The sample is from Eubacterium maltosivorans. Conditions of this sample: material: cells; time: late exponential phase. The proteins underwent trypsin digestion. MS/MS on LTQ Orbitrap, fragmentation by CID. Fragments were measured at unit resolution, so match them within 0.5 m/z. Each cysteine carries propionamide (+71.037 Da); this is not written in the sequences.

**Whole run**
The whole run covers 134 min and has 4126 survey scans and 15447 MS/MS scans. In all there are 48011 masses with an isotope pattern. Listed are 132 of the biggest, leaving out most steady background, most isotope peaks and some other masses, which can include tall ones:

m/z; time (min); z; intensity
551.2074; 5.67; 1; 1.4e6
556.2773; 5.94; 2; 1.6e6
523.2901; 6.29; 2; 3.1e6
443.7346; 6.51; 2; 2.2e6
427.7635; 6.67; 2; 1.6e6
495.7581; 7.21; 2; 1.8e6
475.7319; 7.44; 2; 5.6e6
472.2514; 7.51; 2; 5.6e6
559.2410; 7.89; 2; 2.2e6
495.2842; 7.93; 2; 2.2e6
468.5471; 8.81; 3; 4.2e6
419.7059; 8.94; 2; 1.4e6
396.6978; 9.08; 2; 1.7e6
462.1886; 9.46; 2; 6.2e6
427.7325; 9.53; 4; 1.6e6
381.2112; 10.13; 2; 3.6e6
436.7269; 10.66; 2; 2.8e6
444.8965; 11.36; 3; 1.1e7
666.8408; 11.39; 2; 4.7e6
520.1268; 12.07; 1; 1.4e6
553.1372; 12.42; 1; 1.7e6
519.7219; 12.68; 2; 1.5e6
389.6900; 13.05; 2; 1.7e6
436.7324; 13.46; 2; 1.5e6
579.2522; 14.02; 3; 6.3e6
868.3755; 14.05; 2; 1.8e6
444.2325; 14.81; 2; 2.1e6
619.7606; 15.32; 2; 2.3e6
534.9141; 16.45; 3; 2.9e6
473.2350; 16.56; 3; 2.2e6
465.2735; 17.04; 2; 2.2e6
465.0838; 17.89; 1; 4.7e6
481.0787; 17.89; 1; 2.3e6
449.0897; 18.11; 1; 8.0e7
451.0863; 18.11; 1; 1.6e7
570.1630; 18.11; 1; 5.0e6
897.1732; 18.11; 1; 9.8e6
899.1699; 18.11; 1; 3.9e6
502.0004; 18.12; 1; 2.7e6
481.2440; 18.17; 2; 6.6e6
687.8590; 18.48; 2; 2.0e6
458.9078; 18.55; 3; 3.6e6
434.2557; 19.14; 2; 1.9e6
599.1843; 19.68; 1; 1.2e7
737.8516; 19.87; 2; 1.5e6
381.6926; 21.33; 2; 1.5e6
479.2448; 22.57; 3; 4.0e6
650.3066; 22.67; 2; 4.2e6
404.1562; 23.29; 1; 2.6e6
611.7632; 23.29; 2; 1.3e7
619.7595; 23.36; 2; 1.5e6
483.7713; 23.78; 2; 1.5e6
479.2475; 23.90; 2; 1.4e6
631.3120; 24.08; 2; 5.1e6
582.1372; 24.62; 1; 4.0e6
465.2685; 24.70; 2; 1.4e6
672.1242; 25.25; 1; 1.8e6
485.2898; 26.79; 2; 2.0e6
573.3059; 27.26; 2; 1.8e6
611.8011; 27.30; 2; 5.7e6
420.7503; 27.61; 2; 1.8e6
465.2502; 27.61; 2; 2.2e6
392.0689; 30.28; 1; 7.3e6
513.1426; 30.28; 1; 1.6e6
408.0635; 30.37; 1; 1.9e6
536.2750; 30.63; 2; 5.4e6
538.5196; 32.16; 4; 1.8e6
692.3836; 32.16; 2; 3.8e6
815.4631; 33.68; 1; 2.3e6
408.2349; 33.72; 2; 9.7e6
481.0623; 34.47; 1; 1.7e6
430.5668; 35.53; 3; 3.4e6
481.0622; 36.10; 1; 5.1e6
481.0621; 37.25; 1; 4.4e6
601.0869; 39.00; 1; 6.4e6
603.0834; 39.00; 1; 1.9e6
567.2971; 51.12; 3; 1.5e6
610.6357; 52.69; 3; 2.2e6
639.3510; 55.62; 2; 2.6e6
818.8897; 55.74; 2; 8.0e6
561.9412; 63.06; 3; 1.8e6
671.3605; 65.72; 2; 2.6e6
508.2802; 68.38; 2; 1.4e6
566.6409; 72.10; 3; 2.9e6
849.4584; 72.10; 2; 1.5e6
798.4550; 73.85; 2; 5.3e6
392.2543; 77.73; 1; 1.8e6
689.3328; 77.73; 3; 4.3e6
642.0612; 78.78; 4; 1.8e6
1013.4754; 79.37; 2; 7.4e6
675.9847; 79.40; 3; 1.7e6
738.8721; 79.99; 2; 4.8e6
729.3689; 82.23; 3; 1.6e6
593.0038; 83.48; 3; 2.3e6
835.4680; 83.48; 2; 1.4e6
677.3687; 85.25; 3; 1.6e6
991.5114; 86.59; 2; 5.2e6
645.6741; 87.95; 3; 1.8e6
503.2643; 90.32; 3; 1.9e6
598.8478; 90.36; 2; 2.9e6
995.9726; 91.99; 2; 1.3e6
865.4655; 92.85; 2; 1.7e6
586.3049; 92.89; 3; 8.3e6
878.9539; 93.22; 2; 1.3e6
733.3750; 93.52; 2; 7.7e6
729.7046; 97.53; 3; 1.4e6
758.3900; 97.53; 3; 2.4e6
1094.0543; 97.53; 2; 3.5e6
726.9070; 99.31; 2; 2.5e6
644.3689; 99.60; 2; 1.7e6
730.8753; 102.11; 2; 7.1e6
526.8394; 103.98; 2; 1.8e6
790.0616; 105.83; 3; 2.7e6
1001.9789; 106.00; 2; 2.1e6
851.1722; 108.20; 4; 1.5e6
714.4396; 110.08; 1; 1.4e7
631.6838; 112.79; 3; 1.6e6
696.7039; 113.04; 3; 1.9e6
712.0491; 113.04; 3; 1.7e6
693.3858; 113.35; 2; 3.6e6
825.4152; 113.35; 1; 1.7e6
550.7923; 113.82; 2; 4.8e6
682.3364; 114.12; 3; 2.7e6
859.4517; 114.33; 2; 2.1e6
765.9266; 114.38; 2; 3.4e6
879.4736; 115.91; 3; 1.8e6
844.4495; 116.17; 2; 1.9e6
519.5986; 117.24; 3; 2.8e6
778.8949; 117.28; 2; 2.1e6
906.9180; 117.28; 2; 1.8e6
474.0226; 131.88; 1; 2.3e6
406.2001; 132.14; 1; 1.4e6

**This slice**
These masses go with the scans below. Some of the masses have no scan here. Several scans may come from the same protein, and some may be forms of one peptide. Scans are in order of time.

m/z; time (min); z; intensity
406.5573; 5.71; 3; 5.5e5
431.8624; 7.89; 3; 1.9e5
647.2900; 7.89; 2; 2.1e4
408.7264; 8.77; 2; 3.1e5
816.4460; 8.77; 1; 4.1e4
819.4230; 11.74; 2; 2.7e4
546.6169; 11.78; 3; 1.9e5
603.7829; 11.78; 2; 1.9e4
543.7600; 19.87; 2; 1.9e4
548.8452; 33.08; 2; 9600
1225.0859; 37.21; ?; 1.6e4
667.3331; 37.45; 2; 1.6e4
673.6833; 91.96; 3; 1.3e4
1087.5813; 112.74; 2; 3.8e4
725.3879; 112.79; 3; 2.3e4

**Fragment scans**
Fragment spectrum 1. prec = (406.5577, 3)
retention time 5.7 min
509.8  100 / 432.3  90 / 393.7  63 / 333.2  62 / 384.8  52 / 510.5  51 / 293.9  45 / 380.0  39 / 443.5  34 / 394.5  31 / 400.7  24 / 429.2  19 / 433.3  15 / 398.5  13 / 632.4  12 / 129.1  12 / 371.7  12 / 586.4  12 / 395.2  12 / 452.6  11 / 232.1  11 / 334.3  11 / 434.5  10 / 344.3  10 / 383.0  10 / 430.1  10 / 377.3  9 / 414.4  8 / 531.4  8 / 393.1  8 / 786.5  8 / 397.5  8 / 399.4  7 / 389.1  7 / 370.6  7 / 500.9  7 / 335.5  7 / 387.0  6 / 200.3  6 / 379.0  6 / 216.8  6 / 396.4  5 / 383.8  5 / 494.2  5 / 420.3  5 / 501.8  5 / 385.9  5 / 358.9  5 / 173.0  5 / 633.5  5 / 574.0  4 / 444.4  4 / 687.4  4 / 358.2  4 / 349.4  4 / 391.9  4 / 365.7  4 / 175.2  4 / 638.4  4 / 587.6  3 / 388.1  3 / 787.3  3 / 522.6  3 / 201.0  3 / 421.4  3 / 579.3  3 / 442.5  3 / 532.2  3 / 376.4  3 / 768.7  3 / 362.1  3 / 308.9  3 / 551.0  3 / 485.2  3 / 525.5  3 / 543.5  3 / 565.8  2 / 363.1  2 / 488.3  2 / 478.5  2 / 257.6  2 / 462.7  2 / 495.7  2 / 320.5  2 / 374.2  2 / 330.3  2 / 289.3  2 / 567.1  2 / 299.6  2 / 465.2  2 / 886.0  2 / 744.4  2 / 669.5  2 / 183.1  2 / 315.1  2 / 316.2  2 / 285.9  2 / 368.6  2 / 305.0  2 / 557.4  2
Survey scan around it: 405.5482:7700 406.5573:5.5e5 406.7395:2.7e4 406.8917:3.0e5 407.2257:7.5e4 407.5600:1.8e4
Peak annotations: {"175.2": "y1", "200.3": "b2", "232.1": "y2", "293.9": "b5++", "333.2": "y3", "344.3": "b6++", "383.0": "y10+++", "384.8": "b7-H2O++", "393.7": "b7++", "400.7": "precursor-H2O+++", "432.3": "y4", "433.3": "y4 isotope", "443.5": "b8++", "452.6": "y8++", "509.8": "y9++", "531.4": "y5", "532.2": "y5 isotope", "586.4": "b5", "587.6": "b5 isotope", "632.4": "y6", "633.5": "y6 isotope", "687.4": "b6", "786.5": "b7", "787.3": "b7 isotope"}
Peptide matches:
* AKDRDTVVTGR - 99%

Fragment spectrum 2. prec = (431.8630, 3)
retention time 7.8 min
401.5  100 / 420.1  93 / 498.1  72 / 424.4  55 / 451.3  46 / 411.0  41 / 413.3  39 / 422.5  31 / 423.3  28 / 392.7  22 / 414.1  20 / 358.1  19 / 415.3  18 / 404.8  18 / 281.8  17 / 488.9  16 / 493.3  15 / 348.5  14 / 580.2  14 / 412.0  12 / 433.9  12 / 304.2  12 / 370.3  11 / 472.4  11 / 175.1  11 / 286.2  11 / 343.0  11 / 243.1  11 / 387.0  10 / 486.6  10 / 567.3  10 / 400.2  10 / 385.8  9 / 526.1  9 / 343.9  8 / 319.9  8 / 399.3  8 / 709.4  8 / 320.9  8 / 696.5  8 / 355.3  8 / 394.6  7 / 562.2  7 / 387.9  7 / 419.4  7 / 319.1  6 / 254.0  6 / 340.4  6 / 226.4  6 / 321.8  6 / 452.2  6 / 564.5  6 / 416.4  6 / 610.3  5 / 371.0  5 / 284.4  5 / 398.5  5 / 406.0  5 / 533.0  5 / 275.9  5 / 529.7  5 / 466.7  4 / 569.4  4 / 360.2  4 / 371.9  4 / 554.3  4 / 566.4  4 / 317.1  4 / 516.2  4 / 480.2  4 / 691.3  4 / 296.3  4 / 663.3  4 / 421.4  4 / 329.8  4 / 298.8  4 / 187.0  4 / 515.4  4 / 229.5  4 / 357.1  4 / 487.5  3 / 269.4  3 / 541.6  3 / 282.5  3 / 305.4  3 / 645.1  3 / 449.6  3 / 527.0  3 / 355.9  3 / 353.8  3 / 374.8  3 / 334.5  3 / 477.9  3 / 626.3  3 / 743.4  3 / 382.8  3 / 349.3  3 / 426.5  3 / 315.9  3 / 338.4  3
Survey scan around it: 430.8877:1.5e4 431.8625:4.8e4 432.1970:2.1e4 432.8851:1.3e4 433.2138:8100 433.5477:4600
Peak annotations: {"175.1": "y1", "187.0": "b2", "286.2": "y2-H2O", "304.2": "y2", "413.3": "b7-H2O++", "422.5": "b7++", "451.3": "y3", "452.2": "y3 isotope", "498.1": "y7++", "567.3": "b5-H2O", "580.2": "y4", "709.4": "y5"}
Peptide matches:
* EGIEREEM(+15.99)ER - 99%

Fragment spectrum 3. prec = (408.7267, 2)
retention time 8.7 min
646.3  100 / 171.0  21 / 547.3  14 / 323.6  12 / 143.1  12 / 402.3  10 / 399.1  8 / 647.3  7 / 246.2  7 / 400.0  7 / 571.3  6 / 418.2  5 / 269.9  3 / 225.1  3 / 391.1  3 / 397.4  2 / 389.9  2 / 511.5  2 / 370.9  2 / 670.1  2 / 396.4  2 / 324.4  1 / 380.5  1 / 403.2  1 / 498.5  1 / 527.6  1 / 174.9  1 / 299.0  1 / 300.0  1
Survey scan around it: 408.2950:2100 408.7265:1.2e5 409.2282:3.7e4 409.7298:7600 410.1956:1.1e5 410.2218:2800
Peak annotations: {"143.1": "a2", "171.0": "b2", "246.2": "y2", "323.6": "y6++", "399.1": "b4", "418.2": "y4", "547.3": "y5", "571.3": "b6", "646.3": "y6", "647.3": "y6 isotope"}
Peptide matches:
* AVVEGDVK - 99%

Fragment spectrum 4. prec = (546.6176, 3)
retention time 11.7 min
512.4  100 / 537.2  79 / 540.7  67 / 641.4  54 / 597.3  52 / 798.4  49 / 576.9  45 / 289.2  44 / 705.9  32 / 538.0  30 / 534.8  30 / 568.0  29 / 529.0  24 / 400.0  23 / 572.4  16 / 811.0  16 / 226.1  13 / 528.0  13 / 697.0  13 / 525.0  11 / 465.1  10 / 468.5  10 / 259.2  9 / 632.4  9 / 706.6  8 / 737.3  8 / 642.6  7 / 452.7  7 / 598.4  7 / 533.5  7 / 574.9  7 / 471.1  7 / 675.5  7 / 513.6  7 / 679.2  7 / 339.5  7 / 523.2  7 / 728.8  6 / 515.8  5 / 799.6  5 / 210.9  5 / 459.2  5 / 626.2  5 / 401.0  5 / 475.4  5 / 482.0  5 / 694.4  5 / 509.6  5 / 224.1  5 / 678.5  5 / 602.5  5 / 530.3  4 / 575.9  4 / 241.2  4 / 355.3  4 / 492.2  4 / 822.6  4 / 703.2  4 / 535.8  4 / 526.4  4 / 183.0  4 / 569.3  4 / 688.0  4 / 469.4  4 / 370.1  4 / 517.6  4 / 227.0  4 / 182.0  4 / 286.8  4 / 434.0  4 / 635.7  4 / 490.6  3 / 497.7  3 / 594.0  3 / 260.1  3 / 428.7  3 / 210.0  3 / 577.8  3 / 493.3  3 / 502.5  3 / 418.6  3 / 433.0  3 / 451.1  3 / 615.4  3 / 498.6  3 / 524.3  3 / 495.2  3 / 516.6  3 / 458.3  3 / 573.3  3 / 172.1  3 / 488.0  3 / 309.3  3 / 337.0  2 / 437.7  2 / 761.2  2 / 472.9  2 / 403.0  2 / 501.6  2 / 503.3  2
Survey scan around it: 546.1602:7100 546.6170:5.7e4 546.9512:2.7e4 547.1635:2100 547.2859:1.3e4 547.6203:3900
Peak annotations: {"400.0": "y7++", "475.4": "y4", "512.4": "y9++", "525.0": "b9-H2O++", "540.7": "precursor-H2O+++", "568.0": "y10-H2O++", "572.4": "y5", "573.3": "y5 isotope", "576.9": "y10++", "597.3": "b5-H2O", "598.4": "b5-H2O isotope", "632.4": "y11-H2O++", "641.4": "y11++", "697.0": "b12++ or y12-H2O++", "705.9": "y12++", "798.4": "y7", "799.6": "y7 isotope"}
Peptide matches:
* QVEEEPKPEPQTVK - 99%

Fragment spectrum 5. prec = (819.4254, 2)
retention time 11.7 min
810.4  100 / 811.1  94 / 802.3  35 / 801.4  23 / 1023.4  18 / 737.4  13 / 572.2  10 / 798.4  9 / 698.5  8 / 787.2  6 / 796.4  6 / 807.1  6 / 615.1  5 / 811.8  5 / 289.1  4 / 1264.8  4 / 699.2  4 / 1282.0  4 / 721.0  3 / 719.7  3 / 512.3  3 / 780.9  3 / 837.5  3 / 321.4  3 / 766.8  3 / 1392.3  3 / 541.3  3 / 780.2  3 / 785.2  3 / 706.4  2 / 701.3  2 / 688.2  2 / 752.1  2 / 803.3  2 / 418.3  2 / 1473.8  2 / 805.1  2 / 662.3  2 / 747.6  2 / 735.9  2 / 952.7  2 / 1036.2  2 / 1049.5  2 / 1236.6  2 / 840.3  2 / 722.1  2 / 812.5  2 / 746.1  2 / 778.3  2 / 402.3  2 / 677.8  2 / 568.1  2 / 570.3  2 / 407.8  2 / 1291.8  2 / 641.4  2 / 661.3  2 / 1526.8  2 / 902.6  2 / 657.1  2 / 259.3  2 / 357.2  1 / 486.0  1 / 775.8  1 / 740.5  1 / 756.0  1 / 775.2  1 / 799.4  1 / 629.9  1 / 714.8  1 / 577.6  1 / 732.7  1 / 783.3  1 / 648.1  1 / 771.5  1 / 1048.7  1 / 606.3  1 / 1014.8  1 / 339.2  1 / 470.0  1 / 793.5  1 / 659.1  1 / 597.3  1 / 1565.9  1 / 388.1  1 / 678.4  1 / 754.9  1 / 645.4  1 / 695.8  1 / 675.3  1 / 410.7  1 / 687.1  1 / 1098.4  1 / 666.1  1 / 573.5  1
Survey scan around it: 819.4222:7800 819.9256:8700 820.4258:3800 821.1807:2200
Same neutral mass as scan 4, at another charge and at about the same time. Recurring here: scan 4's y5, y7 and y9++.
Peak annotations: {"512.3": "y9++", "572.2": "y5", "615.1": "b5", "701.3": "y6", "737.4": "b13-H2O++", "780.2": "y7-H2O", "798.4": "y7", "799.4": "y7 isotope", "810.4": "precursor-H2O++", "811.1": "precursor-NH3++", "840.3": "b7", "1023.4": "y9", "1049.5": "b9-NH3", "1473.8": "b13-H2O"}
Peptide matches:
* QVEEEPKPEPQTVK - 99%

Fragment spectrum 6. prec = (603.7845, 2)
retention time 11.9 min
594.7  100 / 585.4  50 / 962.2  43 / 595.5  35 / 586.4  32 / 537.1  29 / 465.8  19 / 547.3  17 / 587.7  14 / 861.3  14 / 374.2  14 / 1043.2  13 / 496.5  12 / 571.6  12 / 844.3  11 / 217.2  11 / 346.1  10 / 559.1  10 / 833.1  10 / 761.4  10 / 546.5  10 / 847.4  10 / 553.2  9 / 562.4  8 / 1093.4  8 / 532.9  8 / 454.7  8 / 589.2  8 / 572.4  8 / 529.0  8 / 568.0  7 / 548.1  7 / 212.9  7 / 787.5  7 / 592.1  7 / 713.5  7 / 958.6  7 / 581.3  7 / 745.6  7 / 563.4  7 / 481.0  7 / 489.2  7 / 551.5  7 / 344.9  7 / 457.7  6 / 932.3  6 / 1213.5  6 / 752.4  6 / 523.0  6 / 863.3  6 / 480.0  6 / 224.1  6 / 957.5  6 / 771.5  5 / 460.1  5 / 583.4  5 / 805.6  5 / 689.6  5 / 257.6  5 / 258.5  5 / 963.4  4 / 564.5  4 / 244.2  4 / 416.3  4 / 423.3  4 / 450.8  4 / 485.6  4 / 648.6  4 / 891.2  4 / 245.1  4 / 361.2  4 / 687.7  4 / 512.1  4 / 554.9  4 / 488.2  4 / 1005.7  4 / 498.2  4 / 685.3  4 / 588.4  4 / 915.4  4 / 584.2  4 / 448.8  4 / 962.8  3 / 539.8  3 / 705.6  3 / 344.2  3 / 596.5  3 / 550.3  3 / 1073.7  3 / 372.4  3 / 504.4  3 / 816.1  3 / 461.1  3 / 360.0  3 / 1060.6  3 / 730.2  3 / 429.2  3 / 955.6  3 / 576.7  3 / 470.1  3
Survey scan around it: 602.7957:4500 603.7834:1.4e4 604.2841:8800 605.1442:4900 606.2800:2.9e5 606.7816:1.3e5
Peak annotations: {"217.2": "a2", "346.1": "y3", "360.0": "b3", "547.3": "y9++", "594.7": "precursor-H2O++", "730.2": "b6", "844.3": "b7-NH3", "847.4": "y7", "861.3": "b7", "915.4": "b8-NH3", "932.3": "b8", "962.2": "y8", "1093.4": "y9"}
Peptide matches:
* IMDNQQMAQK - 99%

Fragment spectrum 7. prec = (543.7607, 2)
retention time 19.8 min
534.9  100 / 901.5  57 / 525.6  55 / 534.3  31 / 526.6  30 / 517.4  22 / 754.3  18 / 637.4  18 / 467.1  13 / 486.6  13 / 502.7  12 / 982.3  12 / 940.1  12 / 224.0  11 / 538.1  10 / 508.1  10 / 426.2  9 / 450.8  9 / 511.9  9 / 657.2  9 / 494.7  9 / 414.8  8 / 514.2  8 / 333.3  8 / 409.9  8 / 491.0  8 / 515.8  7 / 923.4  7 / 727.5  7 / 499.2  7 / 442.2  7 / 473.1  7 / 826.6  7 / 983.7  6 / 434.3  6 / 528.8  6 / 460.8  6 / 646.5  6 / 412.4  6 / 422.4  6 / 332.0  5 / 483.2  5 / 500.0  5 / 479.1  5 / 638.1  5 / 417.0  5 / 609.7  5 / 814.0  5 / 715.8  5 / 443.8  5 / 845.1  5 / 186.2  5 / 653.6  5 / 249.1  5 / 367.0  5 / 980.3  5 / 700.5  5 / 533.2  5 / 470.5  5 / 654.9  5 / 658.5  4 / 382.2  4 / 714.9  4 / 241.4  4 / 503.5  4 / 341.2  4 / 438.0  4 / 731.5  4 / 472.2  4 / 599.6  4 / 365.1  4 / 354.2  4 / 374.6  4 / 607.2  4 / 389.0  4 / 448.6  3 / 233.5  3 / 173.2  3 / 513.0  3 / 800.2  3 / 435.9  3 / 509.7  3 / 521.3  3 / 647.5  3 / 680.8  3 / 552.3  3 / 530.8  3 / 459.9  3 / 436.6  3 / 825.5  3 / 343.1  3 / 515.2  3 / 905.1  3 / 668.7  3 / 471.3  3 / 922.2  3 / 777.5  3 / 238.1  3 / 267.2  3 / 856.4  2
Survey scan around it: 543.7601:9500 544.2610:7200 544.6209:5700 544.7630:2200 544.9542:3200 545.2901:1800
Peak annotations: {"333.3": "b3", "486.6": "y8++", "534.9": "precursor-H2O++", "754.3": "y6", "901.5": "y7", "922.2": "b8-H2O", "923.4": "b8-NH3"}
Peptide matches:
* NAM(+15.99)TTEYLK - 99%

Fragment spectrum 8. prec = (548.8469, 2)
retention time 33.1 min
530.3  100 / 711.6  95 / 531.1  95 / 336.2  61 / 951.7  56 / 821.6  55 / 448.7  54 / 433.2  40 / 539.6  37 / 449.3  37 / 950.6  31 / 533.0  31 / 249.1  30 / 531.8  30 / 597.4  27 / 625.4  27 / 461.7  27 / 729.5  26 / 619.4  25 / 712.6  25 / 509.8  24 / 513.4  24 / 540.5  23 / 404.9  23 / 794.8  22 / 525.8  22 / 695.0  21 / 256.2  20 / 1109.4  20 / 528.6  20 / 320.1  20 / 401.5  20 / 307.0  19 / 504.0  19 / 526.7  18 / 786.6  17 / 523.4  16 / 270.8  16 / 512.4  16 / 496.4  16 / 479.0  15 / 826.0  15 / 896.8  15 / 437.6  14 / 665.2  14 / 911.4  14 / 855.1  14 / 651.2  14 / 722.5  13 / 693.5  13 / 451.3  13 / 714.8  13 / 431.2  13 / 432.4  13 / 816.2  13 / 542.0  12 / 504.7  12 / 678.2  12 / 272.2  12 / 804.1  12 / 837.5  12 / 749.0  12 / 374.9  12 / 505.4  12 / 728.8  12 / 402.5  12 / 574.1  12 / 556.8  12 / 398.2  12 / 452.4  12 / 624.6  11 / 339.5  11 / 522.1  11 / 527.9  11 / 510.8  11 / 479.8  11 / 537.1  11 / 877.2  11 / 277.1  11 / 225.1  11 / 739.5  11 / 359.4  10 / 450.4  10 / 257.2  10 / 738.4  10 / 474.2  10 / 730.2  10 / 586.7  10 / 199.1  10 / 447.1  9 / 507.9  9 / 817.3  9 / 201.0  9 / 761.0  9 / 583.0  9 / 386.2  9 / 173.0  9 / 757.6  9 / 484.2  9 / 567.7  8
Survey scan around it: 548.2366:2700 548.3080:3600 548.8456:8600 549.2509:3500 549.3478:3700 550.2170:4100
Peak annotations: {"201.0": "b2", "359.4": "y3", "386.2": "b4", "448.7": "y8++", "539.6": "precursor-H2O++", "711.6": "y6", "712.6": "y6 isotope", "738.4": "b7", "837.5": "b8", "950.6": "b9"}
Peptide matches:
* SLNAPVRVLK - 65%

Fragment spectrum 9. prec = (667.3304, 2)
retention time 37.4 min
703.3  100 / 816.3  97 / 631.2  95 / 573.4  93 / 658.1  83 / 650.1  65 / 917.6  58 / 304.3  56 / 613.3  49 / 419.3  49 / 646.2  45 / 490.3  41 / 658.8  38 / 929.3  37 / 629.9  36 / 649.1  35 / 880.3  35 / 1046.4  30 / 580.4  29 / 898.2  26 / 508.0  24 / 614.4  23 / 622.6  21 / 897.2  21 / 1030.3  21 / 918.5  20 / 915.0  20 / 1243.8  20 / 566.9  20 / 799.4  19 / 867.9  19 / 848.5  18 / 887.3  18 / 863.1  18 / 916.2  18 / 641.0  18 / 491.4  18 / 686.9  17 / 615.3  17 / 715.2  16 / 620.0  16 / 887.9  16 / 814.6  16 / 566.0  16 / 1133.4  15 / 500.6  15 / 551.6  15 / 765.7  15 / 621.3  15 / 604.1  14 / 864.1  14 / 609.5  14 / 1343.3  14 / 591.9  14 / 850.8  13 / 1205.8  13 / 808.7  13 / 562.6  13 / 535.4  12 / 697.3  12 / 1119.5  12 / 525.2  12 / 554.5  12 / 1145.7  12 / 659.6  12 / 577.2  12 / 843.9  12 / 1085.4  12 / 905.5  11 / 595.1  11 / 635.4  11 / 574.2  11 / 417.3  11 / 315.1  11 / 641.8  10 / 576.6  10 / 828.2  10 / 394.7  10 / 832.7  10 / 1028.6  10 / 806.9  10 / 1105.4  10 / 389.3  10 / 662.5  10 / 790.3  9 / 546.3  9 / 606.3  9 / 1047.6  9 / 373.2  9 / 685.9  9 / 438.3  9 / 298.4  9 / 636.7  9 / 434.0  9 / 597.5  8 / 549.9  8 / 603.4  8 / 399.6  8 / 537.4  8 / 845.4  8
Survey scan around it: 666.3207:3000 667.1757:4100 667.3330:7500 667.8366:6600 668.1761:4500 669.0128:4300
Peak annotations: {"304.3": "y2", "417.3": "b4", "419.3": "y3", "490.3": "y4", "491.4": "y4 isotope", "573.4": "y10++", "613.3": "b6-H2O", "614.4": "b6-H2O isotope", "631.2": "b6", "658.1": "precursor-H2O++", "703.3": "y6", "816.3": "y7", "917.6": "y8", "918.5": "y8 isotope", "1046.4": "y9", "1047.6": "y9 isotope", "1145.7": "y10"}
Peptide matches:
* TSVETINVADER - 99%

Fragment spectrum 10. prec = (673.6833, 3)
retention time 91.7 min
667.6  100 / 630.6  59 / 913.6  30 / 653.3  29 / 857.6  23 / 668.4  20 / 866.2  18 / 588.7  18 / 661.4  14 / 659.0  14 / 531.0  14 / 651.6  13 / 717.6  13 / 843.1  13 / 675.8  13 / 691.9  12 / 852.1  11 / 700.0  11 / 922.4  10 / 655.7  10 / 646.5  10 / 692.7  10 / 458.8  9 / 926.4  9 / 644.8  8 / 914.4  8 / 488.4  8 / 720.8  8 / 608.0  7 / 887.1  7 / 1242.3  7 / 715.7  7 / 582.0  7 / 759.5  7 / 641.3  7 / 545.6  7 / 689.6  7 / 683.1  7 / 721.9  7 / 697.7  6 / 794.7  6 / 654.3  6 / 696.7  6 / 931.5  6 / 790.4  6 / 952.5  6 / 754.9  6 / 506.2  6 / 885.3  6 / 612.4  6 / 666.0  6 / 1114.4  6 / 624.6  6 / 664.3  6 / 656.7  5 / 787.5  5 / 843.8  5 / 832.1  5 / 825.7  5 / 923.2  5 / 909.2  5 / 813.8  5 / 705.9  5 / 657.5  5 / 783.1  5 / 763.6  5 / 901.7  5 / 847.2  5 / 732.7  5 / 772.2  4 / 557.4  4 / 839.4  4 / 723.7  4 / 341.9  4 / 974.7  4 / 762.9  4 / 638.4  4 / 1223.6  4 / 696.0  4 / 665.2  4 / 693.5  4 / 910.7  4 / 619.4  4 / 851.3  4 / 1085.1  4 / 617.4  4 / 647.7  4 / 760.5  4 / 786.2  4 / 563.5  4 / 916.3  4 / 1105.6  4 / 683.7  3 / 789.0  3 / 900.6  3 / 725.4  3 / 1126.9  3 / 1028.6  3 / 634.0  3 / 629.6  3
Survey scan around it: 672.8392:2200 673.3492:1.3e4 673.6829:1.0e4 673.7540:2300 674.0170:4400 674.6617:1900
Peak annotations: {"458.8": "y8++", "531.0": "y13+++", "588.7": "y10++", "630.6": "b10++ or y16+++", "646.5": "y6", "647.7": "y6 isotope", "653.3": "y11++", "667.6": "precursor-H2O+++", "717.6": "y12++", "759.5": "y7", "760.5": "y7 isotope", "843.1": "b7", "866.2": "b15++", "913.6": "b16-H2O++", "922.4": "b16++"}
Peptide matches:
* EGIEREEMERLTLGSLR isolated at M+1 - 99%

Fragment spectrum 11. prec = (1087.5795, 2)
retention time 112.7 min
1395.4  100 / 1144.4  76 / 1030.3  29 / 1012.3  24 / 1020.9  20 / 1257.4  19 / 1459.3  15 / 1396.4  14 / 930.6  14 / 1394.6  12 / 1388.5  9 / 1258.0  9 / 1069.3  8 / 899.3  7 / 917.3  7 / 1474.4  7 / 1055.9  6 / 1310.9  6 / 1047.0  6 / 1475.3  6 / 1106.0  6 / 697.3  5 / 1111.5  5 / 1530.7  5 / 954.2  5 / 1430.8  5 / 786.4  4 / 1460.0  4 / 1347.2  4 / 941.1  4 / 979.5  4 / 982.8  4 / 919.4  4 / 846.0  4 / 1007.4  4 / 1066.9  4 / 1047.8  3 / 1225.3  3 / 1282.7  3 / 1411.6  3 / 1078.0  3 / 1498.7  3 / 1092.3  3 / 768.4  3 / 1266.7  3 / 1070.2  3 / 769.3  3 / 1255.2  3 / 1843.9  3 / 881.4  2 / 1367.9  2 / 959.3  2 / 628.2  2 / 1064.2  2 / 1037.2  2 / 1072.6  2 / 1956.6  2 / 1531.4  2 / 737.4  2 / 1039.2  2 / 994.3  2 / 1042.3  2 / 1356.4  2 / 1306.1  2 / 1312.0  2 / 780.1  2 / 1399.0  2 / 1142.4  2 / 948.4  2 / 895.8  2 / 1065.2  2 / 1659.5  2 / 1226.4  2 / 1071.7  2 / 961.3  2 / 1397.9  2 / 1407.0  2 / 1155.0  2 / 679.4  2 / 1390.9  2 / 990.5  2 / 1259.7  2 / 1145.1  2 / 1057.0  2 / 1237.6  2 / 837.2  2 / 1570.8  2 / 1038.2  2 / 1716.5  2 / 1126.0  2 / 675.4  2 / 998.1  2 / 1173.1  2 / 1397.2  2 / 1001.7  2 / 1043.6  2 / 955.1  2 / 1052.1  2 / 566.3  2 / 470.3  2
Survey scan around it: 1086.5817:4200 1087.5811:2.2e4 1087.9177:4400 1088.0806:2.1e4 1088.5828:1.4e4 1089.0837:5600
Peak annotations: {"697.3": "b8-H2O", "899.3": "b10-H2O", "917.3": "b10", "919.4": "y9", "1012.3": "b11-H2O", "1030.3": "b11", "1144.4": "y11", "1257.4": "y12", "1388.5": "y13", "1843.9": "b19"}
Peptide matches:
* LASGEGSIAMLPQPFATATLAK - 99%

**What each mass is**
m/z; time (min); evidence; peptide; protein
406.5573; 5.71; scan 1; AKDRDTVVTGR; Probable nitronate monooxygenase (A0A4V1GLJ5)
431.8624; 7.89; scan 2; EGIEREEM(+15.99)ER; Probable nitronate monooxygenase (A0A4V1GLJ5)
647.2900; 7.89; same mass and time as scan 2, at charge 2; EGIEREEM(+15.99)ER; Probable nitronate monooxygenase (A0A4V1GLJ5)
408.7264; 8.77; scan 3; AVVEGDVK; Probable nitronate monooxygenase (A0A4V1GLJ5)
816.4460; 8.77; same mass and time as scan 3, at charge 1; AVVEGDVK; Probable nitronate monooxygenase (A0A4V1GLJ5)
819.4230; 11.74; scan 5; QVEEEPKPEPQTVK; ABC transporter substrate-binding protein (A0A4P9C689)
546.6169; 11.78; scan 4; QVEEEPKPEPQTVK; ABC transporter substrate-binding protein (A0A4P9C689)
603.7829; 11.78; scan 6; IMDNQQMAQK; ABC transporter substrate-binding protein (A0A4P9C689)
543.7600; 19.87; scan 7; NAM(+15.99)TTEYLK; Probable nitronate monooxygenase (A0A4V1GLJ5)
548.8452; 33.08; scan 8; SLNAPVRVLK (uncertain); Probable nitronate monooxygenase (A0A4V1GLJ5), if the peptide is right
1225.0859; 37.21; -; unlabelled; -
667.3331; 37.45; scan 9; TSVETINVADER; ABC transporter substrate-binding protein (A0A4P9C689)
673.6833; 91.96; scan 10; EGIEREEMERLTLGSLR isolated at M+1; Probable nitronate monooxygenase (A0A4V1GLJ5)
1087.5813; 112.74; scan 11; LASGEGSIAMLPQPFATATLAK; ABC transporter substrate-binding protein (A0A4P9C689)
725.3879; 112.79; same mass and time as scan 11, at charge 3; LASGEGSIAMLPQPFATATLAK; ABC transporter substrate-binding protein (A0A4P9C689)

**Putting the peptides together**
- Scans 1, 2, 3, 7 and 10: 5 peptides of Probable nitronate monooxygenase (CPZ25_001340, A0A4V1GLJ5). These scans cover residues 210-220, 231-239, 243-259 and 261-268 of its 318 residues. Scan 8 may belong here too.
- Scans 4, 5, 6, 9 and 11: 4 peptides of ABC transporter substrate-binding protein (CPZ25_006065, A0A4P9C689). These scans cover residues 27-40, 184-205, 256-267 and 277-286 of its 334 residues.